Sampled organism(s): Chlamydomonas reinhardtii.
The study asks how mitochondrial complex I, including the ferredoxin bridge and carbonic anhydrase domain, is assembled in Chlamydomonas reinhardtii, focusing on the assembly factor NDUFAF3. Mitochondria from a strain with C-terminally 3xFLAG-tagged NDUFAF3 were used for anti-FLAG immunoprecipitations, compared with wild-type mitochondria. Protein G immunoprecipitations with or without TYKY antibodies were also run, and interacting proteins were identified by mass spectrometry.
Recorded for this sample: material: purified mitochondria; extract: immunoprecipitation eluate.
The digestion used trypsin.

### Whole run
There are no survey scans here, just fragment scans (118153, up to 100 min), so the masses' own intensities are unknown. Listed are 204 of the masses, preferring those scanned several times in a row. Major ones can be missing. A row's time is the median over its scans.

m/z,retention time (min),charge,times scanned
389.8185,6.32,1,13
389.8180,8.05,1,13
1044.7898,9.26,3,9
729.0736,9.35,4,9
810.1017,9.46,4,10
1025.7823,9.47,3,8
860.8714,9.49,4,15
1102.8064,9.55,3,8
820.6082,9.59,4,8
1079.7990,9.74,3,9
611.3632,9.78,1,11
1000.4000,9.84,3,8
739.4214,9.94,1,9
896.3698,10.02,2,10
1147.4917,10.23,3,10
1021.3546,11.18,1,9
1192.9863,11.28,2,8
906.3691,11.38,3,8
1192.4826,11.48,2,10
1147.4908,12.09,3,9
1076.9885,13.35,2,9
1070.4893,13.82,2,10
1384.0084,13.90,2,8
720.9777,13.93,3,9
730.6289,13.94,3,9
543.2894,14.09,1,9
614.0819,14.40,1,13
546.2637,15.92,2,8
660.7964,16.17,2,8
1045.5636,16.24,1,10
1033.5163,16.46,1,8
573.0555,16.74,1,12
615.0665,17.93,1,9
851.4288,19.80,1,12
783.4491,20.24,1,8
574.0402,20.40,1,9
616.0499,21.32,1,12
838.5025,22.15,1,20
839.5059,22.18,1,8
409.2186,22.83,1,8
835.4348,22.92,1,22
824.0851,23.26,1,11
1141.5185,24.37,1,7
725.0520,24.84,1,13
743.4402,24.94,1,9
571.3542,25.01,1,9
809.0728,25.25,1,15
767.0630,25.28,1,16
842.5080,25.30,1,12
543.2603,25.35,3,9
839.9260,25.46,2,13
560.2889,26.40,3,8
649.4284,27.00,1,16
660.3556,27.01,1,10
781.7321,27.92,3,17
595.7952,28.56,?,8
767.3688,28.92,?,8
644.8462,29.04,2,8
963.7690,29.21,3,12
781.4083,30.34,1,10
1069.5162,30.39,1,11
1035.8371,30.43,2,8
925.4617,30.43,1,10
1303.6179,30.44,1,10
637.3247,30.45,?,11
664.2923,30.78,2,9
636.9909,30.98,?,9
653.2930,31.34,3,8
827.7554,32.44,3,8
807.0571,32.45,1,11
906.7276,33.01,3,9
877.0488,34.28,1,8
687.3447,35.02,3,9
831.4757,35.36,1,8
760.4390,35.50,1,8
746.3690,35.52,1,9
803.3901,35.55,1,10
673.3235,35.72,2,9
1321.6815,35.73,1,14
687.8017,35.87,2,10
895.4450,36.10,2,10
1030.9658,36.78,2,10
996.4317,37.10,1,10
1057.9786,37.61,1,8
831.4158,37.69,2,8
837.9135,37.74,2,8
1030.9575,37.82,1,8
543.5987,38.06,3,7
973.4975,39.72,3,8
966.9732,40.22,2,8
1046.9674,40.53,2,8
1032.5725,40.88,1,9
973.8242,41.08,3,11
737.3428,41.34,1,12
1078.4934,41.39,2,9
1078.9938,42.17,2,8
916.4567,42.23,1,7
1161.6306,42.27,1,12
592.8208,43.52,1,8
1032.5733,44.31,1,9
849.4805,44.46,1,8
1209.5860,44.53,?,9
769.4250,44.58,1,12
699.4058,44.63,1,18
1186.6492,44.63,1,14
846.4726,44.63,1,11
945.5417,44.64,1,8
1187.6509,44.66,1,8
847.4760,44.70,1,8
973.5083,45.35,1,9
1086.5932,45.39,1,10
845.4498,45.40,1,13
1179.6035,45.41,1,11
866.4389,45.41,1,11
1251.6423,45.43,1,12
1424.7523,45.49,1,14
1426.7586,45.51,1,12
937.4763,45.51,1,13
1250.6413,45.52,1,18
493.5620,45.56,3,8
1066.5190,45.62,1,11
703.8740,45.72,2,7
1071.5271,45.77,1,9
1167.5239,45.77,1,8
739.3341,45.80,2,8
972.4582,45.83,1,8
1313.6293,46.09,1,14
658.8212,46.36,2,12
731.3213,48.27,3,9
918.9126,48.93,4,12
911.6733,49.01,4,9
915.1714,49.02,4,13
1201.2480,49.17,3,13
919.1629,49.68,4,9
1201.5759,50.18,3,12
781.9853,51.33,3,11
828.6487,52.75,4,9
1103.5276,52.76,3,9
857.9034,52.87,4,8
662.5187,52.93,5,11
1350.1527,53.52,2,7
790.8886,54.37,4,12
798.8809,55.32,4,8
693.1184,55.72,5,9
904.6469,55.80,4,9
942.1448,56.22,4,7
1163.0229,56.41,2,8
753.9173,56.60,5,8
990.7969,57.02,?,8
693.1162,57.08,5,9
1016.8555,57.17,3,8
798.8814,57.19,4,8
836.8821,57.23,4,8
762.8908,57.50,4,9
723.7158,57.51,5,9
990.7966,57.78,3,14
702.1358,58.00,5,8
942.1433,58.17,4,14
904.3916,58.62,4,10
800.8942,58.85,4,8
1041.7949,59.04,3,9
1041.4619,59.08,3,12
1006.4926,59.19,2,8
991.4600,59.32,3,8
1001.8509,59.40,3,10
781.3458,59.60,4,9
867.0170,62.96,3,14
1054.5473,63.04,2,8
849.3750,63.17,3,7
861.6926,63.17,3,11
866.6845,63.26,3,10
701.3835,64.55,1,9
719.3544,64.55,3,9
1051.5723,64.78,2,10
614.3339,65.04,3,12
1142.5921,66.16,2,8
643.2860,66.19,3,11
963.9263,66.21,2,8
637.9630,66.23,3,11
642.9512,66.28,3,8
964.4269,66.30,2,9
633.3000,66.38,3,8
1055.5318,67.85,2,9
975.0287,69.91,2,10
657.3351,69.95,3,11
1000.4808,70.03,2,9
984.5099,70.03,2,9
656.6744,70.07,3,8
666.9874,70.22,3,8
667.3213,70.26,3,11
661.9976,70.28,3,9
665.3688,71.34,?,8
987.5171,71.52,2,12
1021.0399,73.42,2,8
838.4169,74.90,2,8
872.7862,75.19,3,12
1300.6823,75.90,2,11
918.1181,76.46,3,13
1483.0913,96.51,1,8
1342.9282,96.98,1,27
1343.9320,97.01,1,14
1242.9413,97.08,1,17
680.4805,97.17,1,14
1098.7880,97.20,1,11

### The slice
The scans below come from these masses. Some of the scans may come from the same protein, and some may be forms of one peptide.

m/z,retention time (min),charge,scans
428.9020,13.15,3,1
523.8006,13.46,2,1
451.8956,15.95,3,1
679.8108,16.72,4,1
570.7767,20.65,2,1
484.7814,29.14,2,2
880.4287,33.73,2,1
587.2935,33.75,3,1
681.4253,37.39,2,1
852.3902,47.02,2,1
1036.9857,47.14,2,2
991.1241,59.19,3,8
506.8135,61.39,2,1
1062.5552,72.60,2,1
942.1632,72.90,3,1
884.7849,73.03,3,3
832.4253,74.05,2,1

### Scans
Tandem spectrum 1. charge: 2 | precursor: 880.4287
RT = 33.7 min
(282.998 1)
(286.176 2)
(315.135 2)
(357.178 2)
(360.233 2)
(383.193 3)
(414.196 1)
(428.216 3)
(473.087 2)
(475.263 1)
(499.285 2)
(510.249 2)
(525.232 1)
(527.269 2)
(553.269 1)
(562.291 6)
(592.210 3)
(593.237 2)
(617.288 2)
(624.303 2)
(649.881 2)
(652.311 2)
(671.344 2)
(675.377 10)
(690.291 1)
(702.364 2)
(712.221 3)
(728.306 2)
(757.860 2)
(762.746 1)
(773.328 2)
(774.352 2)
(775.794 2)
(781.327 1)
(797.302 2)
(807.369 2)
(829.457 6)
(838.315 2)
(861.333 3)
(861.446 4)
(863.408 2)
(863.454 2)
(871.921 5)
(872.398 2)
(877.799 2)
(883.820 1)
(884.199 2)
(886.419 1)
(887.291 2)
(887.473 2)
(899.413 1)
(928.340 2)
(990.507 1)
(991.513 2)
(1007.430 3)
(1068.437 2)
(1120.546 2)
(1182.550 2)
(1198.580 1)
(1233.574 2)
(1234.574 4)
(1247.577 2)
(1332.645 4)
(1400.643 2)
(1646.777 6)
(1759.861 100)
Matched peaks:
- y3, 360.23
- y4, 475.26
- y5, 562.29
- y6, 675.38
- y7, 861.45
- y8, 990.51
- y10, 1233.57
- y10²⁺, 617.29
- y11, 1332.65
- y14, 1646.78
- b3, 357.18
- b4, 428.22
- b8, 899.41
- b10, 1198.58
- b12, 1400.64
- y13-H2O²⁺, 757.86
- b5-NH3, 510.25
- b6-NH3, 624.30
- p-NH3²⁺, 871.92
- p, 1759.86
- int. NEAV, 414.20
Best hit: LNEAVNEEWLSDKGR
Assignment confidence: confident, 99%
Protein: Uncharacterized protein (CHLRE_12g535950v5, A8IVJ7)

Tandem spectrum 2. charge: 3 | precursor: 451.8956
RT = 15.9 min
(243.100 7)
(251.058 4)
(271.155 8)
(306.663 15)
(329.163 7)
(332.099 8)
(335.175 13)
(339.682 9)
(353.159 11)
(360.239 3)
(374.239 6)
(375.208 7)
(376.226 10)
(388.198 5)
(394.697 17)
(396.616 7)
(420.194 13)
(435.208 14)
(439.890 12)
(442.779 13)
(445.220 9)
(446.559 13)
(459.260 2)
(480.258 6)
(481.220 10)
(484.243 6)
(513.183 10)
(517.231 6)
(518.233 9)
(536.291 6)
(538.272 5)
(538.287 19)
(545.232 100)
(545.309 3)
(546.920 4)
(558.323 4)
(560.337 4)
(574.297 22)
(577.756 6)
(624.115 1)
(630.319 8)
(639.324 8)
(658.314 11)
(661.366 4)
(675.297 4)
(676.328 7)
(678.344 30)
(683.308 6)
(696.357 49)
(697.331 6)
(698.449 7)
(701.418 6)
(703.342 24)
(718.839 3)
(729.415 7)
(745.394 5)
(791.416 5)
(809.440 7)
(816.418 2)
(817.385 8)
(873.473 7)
Matched peaks:
- y4, 538.29
- y6, 696.36
- y7, 809.44
- b5, 545.23
- b6, 658.31
- y6-H2O, 678.34
- b7-H2O, 697.33
- b9-H2O²⁺, 481.22
- a6, 630.32
Best hit: GRDSEIGTYVEK
Assignment confidence: probable, 90%
Protein: Uncharacterized protein (CHLRE_12g535950v5, A8IVJ7)

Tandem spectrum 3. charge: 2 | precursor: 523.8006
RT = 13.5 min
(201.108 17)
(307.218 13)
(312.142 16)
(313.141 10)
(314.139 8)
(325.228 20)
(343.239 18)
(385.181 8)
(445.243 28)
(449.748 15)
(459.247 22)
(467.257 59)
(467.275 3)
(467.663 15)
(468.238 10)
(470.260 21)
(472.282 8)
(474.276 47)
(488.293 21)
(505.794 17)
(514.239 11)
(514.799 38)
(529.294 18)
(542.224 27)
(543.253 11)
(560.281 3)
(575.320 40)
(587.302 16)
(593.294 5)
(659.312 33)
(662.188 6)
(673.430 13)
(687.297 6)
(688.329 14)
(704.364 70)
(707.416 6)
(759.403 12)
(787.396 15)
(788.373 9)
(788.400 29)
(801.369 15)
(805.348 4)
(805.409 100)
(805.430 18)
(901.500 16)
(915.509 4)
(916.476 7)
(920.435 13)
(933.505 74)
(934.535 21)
Matched peaks:
- y4, 474.28
- y5, 575.32
- y6, 704.36
- y7, 805.41
- y8, 933.51
- y8²⁺, 467.26
- b3, 343.24
- b4, 472.28
- y7-H2O, 787.40
- y7-NH3, 788.37
- y8-H2O, 915.51
- y8-NH3, 916.48
- b3-H2O, 325.23
- p-H2O²⁺, 514.80
Best hit: IKTETPMVK
Assignment confidence: confident, 98%
Protein: Uncharacterized protein (CHLRE_12g535950v5, A8IVJ7)

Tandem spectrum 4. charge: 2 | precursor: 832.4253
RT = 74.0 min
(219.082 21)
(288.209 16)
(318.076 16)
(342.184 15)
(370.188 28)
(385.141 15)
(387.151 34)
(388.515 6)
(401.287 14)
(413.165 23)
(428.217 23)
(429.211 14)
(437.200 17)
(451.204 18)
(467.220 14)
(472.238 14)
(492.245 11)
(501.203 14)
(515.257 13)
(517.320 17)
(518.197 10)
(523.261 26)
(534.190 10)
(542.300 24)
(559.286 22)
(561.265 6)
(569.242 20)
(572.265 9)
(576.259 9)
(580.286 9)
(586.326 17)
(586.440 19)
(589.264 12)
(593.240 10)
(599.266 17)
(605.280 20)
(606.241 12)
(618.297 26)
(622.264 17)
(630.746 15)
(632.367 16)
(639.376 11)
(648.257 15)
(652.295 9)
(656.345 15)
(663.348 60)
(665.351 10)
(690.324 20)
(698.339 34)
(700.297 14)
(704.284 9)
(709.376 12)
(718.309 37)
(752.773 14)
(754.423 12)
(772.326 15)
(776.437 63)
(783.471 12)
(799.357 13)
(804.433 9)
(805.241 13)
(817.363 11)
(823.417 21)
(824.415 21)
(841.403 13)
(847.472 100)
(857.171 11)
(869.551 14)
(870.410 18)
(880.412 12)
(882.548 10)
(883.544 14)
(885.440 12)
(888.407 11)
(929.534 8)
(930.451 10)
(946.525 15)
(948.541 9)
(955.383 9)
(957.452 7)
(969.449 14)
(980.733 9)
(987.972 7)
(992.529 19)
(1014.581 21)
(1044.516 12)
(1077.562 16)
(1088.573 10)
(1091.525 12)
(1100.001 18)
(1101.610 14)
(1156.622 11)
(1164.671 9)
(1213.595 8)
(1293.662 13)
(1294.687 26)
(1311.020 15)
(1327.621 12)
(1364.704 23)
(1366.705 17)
Matched peaks:
- y3, 401.29
- y5, 663.35
- y6, 776.44
- y7, 847.47
- y8, 946.53
- y9, 1077.56
- y11, 1293.66
- y12, 1364.70
- b7, 718.31
- b8, 817.36
- b9, 888.41
- y7-CH4SO, 783.47
- b7-H2O, 700.30
- b8-H2O, 799.36
- b9-H2O, 870.41
- p-H2O²⁺, 823.42
- int. ADAE, 387.15
Best hit: LADAESMVALM[Oxidation]DLLR
Assignment confidence: confident, 99%
Protein: Uncharacterized protein (CHLRE_12g535950v5, A8IVJ7)

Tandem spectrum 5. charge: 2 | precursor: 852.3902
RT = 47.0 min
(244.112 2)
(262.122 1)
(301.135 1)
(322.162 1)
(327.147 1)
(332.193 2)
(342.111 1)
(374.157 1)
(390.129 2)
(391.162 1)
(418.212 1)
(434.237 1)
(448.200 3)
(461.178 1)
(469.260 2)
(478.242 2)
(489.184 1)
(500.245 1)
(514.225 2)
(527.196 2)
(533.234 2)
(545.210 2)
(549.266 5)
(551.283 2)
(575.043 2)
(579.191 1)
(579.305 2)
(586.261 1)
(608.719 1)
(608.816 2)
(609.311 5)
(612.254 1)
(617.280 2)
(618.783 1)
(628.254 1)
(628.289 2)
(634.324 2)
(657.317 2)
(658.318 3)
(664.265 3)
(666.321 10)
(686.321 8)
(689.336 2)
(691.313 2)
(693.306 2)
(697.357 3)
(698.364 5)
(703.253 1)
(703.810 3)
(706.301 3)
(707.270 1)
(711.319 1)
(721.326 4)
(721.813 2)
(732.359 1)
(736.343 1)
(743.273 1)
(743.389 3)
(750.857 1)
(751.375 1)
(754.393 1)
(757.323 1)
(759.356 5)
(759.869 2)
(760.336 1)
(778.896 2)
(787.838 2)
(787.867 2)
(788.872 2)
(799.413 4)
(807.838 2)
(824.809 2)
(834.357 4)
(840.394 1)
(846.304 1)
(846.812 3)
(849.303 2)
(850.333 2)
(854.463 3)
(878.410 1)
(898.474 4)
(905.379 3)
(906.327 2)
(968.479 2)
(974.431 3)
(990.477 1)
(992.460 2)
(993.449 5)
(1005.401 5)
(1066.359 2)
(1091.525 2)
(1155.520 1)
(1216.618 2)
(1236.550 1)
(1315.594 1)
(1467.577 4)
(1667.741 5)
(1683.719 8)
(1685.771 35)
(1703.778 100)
Matched peaks:
- y4, 434.24
- y5, 549.27
- y6, 686.32
- y7, 799.41
- y8, 898.47
- y11, 1216.62
- y11²⁺, 608.82
- y12²⁺, 666.32
- y13²⁺, 759.36
- y14²⁺, 787.87
- b8, 905.38
- b10, 1155.52
- b13²⁺, 721.81
- y12-H2O²⁺, 657.32
- y13-NH3²⁺, 750.86
- b5-H2O, 527.20
- p, 1703.78
Best hit: EGWN[Deamidated]GFNVIHDTASR
Assignment confidence: confident, 98%
Protein: Uncharacterized protein (CHLRE_12g535950v5, A8IVJ7)

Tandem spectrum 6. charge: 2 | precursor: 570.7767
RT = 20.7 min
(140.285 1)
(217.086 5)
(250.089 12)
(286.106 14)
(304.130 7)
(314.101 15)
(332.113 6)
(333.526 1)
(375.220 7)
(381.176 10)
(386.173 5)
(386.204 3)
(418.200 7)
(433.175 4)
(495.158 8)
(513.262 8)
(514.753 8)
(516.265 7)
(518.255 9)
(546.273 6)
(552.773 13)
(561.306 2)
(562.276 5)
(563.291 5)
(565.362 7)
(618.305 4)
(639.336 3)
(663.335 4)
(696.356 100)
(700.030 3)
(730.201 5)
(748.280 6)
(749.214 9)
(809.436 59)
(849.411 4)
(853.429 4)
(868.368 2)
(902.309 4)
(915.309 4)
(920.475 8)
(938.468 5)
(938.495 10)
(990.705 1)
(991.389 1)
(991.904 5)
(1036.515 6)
Compared with scan 2, the neutral mass is about 213.13 Da lighter. The peaks in common include that scan's y6 and y7. Shifted by that mass: that scan's b5 to 332.11 (b3 here).
Matched peaks:
- y3, 375.22
- y5, 639.34
- y6, 696.36
- y7, 809.44
- y8, 938.50
- y9²⁺, 513.26
- b3, 332.11
- y8-H2O, 920.48
- b3-H2O, 314.10
Best hit: DSEIGTYVEK
Assignment confidence: confident, 99%
Protein: Uncharacterized protein (CHLRE_12g535950v5, A8IVJ7)

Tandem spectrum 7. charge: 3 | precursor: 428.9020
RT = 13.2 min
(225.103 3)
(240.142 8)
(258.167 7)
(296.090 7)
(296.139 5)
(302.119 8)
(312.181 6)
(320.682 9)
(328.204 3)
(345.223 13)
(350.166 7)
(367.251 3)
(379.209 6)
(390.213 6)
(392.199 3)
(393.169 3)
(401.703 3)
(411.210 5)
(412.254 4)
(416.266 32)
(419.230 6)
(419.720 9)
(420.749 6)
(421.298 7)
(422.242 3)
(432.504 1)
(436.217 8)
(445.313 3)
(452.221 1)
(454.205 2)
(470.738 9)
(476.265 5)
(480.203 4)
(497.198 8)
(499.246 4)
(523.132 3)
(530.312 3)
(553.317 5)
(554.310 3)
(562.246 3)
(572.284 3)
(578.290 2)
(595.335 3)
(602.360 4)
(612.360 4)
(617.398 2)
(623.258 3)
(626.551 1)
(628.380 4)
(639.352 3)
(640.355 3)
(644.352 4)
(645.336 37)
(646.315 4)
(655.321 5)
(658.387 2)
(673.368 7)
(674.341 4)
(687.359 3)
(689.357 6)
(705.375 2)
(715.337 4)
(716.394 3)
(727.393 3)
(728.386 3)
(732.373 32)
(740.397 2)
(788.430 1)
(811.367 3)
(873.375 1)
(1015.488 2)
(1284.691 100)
Matched peaks:
- y3, 345.22
- y4, 416.27
- y5, 553.32
- y6, 640.36
- y6²⁺, 320.68
- y9, 1015.49
- b3, 367.25
- b4, 530.31
- b5, 645.34
- b6, 732.37
- b8²⁺, 470.74
- y3-NH3, 328.20
- y9-H2O²⁺, 499.25
- b6-NH3, 715.34
- p, 1284.69
- int. SHA, 296.14
- int. HAAV, 379.21
Best hit: RLPYDSHAAVR
Assignment confidence: confident, 99%
Protein: Uncharacterized protein (CHLRE_12g535950v5, A8IVJ7)

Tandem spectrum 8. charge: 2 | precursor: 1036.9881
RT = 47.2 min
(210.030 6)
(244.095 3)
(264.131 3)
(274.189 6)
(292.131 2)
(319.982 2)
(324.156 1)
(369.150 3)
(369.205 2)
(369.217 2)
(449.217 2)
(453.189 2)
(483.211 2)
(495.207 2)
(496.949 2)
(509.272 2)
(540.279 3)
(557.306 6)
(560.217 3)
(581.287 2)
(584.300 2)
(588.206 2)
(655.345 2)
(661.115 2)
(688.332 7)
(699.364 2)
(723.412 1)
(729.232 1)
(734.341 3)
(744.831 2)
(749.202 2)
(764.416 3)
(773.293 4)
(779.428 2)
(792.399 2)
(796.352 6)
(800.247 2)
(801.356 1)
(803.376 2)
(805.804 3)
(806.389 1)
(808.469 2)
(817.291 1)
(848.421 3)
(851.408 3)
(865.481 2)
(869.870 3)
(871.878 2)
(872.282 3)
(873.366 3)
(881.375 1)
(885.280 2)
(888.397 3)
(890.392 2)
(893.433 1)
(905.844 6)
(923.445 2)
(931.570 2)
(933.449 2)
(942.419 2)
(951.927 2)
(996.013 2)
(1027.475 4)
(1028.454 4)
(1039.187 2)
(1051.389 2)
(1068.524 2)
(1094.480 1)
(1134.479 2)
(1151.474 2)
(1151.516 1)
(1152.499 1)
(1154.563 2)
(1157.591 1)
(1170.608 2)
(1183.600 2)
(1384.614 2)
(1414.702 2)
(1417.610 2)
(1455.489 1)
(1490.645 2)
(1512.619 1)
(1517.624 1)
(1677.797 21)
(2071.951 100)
Matched peaks:
- y2, 274.19
- y5, 557.31
- y6, 688.33
- y7, 803.38
- y8, 890.39
- y10, 1094.48
- y11, 1151.52
- y13, 1417.61
- y14²⁺, 744.83
- b7, 584.30
- b8, 655.35
- b9, 792.40
- b15, 1384.61
- y5-NH3, 540.28
- y8-NH3, 873.37
- y11-NH3, 1134.48
- y19-H2O²⁺, 942.42
- p-H2O²⁺, 1027.48
- p, 2071.95
Best hit: GLGAGDLAHEGGFSDMPADVR selected as M+1
Assignment confidence: confident, 99%
Protein: Uncharacterized protein (CHLRE_12g535950v5, A8IVJ7)

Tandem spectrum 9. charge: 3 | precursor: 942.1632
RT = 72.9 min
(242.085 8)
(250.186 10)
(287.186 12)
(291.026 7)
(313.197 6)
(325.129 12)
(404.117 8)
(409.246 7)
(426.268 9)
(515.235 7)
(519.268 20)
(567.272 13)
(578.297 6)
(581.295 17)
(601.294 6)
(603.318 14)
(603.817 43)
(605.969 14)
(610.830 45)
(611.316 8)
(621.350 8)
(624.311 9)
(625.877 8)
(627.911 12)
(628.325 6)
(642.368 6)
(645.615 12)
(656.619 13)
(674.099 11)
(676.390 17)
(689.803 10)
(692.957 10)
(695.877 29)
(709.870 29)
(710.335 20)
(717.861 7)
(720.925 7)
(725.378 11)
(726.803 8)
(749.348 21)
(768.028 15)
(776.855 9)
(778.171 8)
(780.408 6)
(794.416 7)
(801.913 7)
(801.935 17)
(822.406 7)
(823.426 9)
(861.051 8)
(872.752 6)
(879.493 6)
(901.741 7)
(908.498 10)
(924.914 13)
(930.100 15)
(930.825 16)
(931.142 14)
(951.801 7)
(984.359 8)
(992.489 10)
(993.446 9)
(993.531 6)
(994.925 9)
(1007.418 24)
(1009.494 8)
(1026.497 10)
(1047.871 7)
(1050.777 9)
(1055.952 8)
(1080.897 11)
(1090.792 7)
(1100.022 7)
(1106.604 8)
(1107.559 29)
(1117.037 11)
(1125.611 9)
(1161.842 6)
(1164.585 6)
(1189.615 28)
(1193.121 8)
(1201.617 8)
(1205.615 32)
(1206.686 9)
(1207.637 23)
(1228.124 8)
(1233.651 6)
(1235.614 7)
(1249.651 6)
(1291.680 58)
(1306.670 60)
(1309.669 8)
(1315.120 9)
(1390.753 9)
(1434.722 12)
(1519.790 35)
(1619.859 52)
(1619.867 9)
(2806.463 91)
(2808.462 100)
Matched peaks:
- y3, 409.25
- y6, 710.34
- y7, 823.43
- y8, 1009.49
- y10, 1205.62
- y10²⁺, 603.32
- y11, 1306.67
- y12, 1434.72
- y12²⁺, 717.86
- y22²⁺, 1235.61
- b5, 426.27
- b12²⁺, 610.83
- b13, 1291.68
- b14, 1390.75
- b14²⁺, 695.88
- b16, 1619.86
- b18²⁺, 908.50
- y8-NH3, 992.49
- y14-NH3²⁺, 794.42
- b7-H2O, 642.37
- b16-NH3²⁺, 801.91
- int. PHFAN, 567.27
- int. PVWLN[Deamidated], 611.32
Best hit: LAGIAPHFANIDAVQTPVWLN[Deamidated]GEYVK
Assignment confidence: likely, 70%
Protein: Uncharacterized protein (CHLRE_12g535950v5, A8IVJ7), if the peptide is right

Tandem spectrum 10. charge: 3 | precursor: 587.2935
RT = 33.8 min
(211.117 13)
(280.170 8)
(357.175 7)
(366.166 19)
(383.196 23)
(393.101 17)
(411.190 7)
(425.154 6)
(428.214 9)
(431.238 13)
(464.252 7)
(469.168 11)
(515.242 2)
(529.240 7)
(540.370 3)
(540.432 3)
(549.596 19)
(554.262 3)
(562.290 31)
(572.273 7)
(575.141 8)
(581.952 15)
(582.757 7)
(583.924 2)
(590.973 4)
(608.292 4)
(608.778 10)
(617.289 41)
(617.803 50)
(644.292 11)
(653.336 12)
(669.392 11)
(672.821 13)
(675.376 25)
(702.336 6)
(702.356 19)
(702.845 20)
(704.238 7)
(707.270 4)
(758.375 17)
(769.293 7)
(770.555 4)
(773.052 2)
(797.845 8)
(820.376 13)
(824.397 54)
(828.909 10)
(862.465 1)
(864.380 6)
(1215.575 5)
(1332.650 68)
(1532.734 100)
The same neutral mass as scan 1, in a different charge state and at about the same time. Shared peaks include scan 1's b3, b4, y5, y6, y10²⁺ and y11.
Matched peaks:
- y5, 562.29
- y6, 675.38
- y7²⁺, 431.24
- y10²⁺, 617.29
- y11, 1332.65
- y12²⁺, 702.36
- y13, 1532.73
- y14³⁺, 549.60
- b3, 357.18
- b4, 428.21
- y10-H2O, 1215.58
- y10-H2O²⁺, 608.29
- y10-NH3²⁺, 608.78
- b4-NH3, 411.19
Best hit: LNEAVNEEWLSDKGR
Assignment confidence: confident, 99%
Protein: Uncharacterized protein (CHLRE_12g535950v5, A8IVJ7)

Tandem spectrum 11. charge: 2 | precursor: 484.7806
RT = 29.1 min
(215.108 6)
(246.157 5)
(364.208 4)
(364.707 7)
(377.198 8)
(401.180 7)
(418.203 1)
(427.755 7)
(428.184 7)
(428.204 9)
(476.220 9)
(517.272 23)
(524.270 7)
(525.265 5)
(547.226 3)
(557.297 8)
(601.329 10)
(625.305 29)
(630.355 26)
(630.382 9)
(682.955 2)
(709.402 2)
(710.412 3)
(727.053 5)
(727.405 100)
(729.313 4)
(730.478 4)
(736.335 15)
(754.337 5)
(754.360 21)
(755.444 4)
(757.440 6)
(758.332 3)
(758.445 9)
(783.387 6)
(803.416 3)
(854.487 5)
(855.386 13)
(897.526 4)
Matched peaks:
- y2, 246.16
- y4, 418.20
- y5, 517.27
- y6, 630.36
- y7, 727.41
- y7²⁺, 364.21
- y4-NH3, 401.18
- y7-H2O, 709.40
Best hit: AAVPLVGDAR
Assignment confidence: confident, 99%
Protein: Uncharacterized protein (CHLRE_12g535950v5, A8IVJ7)

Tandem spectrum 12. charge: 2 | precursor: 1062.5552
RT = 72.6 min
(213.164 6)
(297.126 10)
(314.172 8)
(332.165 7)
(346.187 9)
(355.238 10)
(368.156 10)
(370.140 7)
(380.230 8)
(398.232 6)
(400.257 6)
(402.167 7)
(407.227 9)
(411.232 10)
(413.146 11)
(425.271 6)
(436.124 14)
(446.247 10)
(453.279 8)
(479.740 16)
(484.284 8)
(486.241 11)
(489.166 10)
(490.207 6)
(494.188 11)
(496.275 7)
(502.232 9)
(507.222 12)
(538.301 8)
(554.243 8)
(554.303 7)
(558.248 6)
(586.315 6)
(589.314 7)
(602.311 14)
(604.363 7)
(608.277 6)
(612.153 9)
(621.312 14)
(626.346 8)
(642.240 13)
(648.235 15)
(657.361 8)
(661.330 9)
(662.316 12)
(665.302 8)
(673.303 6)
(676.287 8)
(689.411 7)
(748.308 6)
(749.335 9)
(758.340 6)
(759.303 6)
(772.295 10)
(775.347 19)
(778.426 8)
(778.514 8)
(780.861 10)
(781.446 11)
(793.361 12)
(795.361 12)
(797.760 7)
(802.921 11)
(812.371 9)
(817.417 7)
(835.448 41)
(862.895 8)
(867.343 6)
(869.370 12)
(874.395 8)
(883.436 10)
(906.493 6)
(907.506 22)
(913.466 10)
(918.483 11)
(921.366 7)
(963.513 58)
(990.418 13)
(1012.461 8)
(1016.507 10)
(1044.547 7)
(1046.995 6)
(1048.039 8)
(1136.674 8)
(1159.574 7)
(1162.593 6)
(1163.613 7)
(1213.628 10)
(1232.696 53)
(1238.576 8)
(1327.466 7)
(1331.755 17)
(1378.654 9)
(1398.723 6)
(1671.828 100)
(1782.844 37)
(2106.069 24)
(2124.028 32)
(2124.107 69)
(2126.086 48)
Matched peaks:
- y3, 411.23
- y7, 835.45
- y8, 906.49
- y9, 963.51
- y12, 1232.70
- y13, 1331.76
- b4, 507.22
- b6, 665.30
- b7, 793.36
- y5-H2O, 621.31
- b7-H2O, 775.35
- p, 2124.11
Best hit: MFLDGTQVGLVGAPVDLTYK
Assignment confidence: probable, 90%
Protein: Uncharacterized protein (CHLRE_12g535950v5, A8IVJ7)

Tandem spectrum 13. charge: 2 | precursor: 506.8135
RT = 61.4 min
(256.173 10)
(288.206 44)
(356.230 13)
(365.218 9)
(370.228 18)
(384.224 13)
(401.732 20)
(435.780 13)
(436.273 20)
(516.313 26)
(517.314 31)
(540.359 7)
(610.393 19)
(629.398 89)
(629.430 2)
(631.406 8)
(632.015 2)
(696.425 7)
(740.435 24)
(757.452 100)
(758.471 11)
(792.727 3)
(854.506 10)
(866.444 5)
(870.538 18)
Matched peaks:
- y2, 288.21
- y4, 516.31
- y5, 629.40
- y6, 757.45
- y7, 870.54
- y7²⁺, 435.78
- b4, 384.22
- b6, 610.39
- y6-NH3, 740.44
- y6-H2O²⁺, 370.23
- a4, 356.23
Best hit: AALQLLDLR
Assignment confidence: confident, 99%
Protein: Formiminotransferase N-terminal subdomain domain-containing protein (CHLRE_06g267000v5, A0A2K3DN18)

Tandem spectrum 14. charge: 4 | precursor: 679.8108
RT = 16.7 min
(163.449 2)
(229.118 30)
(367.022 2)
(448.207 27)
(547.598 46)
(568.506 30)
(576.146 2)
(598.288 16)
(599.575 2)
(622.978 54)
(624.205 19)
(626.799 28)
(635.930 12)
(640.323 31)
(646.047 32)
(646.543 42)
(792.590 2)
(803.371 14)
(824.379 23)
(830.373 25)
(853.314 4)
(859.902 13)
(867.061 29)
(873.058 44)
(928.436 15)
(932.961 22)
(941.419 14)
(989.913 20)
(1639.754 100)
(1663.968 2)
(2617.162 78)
Matched peaks:
- y5, 640.32
- y7, 928.44
- y13, 1639.75
- y15²⁺, 932.96
- y21, 2617.16
- y21³⁺, 873.06
- b2, 229.12
Best hit: VEYTEDDPKPQIEEDC[Carbamidomethyl]KPHC[Carbamidomethyl]VK
Assignment confidence: probable, 90%
Protein: Cytochrome b-c1 complex subunit 6 (A8J8N9)

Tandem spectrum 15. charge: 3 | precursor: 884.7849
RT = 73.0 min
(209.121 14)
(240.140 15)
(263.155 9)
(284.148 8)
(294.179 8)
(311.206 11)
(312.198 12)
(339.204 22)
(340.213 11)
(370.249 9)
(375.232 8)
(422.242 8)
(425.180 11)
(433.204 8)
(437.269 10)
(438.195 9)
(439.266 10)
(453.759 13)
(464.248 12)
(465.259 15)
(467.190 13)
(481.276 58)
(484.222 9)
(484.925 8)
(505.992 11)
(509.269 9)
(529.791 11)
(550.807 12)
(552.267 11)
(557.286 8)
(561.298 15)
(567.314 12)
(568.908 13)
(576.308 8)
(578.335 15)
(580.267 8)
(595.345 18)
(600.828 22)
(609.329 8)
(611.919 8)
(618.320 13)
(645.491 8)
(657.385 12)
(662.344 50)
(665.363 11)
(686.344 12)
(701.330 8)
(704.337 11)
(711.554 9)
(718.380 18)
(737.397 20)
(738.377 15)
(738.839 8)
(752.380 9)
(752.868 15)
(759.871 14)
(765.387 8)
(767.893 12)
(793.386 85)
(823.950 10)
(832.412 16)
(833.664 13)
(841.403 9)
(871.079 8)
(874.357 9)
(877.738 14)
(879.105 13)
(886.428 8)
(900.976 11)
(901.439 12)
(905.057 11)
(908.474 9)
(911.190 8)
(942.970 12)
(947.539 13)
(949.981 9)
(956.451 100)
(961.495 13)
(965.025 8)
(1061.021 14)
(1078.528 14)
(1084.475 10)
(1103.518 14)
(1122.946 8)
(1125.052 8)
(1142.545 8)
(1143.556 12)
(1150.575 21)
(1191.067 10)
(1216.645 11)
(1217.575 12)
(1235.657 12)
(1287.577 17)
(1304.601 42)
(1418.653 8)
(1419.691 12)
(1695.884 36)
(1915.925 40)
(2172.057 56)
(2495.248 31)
Matched peaks:
- y3, 375.23
- y5, 561.30
- y6, 662.34
- y7, 793.39
- y8, 956.45
- y9, 1103.52
- y9²⁺, 552.27
- y10, 1217.58
- y11, 1304.60
- y13²⁺, 759.87
- y20, 2172.06
- y21²⁺, 1150.58
- b5, 481.28
- b6, 578.34
- b7, 665.36
- b13, 1235.66
- y11-NH3, 1287.58
- y16-H2O²⁺, 901.44
- y17-H2O²⁺, 949.98
- b5-NH3, 464.25
- b8-H2O, 718.38
- p-NH3³⁺, 879.11
- int. PLQ, 339.20
- int. NFY, 425.18
- int. PSAPLT, 567.31
Best hit: AAPLQPSAPLTSTISNFYMTDAISR
Assignment confidence: confident, 99%
Protein: Uncharacterized protein (CHLRE_12g535950v5, A8IVJ7)

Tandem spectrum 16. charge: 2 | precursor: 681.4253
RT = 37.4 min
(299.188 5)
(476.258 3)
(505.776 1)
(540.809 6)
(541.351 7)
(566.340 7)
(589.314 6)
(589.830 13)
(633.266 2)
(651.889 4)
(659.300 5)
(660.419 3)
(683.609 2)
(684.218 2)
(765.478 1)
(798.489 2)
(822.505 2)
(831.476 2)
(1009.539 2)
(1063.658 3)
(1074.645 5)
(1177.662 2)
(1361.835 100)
Matched peaks:
- y5, 541.35
- y11, 1063.66
- b3, 299.19
- b6, 566.34
- b12, 1074.65
- p, 1361.84
Best hit: AARPAVVVGPGVLR
Assignment confidence: probable, 90%
Protein: Uncharacterized protein (CHLRE_12g535950v5, A8IVJ7)

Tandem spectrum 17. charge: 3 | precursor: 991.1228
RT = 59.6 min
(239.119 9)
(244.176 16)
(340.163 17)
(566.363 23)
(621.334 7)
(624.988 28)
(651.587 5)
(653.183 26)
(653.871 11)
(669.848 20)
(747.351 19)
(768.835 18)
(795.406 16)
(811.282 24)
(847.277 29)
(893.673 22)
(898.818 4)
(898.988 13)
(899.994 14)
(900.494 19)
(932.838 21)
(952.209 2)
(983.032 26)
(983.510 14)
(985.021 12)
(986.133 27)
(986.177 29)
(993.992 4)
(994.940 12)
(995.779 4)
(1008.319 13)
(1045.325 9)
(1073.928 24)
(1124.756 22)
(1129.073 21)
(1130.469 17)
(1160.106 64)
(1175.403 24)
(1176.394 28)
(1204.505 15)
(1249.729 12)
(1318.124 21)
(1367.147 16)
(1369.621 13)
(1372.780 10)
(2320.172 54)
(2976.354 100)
Matched peaks: nothing assigned
Best hit: no peptide assigned

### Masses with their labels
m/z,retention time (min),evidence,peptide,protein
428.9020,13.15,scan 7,RLPYDSHAAVR,Uncharacterized protein (A8IVJ7)
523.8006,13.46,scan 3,IKTETPMVK,Uncharacterized protein (A8IVJ7)
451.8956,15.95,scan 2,GRDSEIGTYVEK,Uncharacterized protein (A8IVJ7)
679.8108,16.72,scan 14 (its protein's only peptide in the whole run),VEYTEDDPKPQIEEDC[Carbamidomethyl]KPHC[Carbamidomethyl]VK,Cytochrome b-c1 complex subunit 6 (A8J8N9) (rests on one peptide)
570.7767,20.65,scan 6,DSEIGTYVEK,Uncharacterized protein (A8IVJ7)
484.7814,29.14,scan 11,AAVPLVGDAR,Uncharacterized protein (A8IVJ7)
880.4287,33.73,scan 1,LNEAVNEEWLSDKGR,Uncharacterized protein (A8IVJ7)
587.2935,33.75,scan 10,LNEAVNEEWLSDKGR,Uncharacterized protein (A8IVJ7)
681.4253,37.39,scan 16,AARPAVVVGPGVLR,Uncharacterized protein (A8IVJ7)
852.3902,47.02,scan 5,EGWN[Deamidated]GFNVIHDTASR,Uncharacterized protein (A8IVJ7)
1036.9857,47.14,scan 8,GLGAGDLAHEGGFSDMPADVR selected as M+1,Uncharacterized protein (A8IVJ7)
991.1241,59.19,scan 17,unassigned,-
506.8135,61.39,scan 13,AALQLLDLR,Formiminotransferase N-terminal subdomain domain-containing protein (A0A2K3DN18)
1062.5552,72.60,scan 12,MFLDGTQVGLVGAPVDLTYK,Uncharacterized protein (A8IVJ7)
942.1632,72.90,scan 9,LAGIAPHFANIDAVQTPVWLN[Deamidated]GEYVK (uncertain),"Uncharacterized protein (A8IVJ7), if the peptide is right"
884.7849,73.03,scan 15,AAPLQPSAPLTSTISNFYMTDAISR,Uncharacterized protein (A8IVJ7)
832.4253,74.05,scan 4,LADAESMVALM[Oxidation]DLLR,Uncharacterized protein (A8IVJ7)

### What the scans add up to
- Scans 1, 2, 3, 4, 5, 6, 7, 8, 10, 11, 12, 15 and 16: 12 peptides of Uncharacterized protein (CHLRE_12g535950v5, A8IVJ7). These scans cover residues 121-129, 220-231, 296-310, 363-398, 437-456, 484-497, 520-534, 622-631, 647-657 and 693-717 of its 733 residues. Scan 9 may belong here too.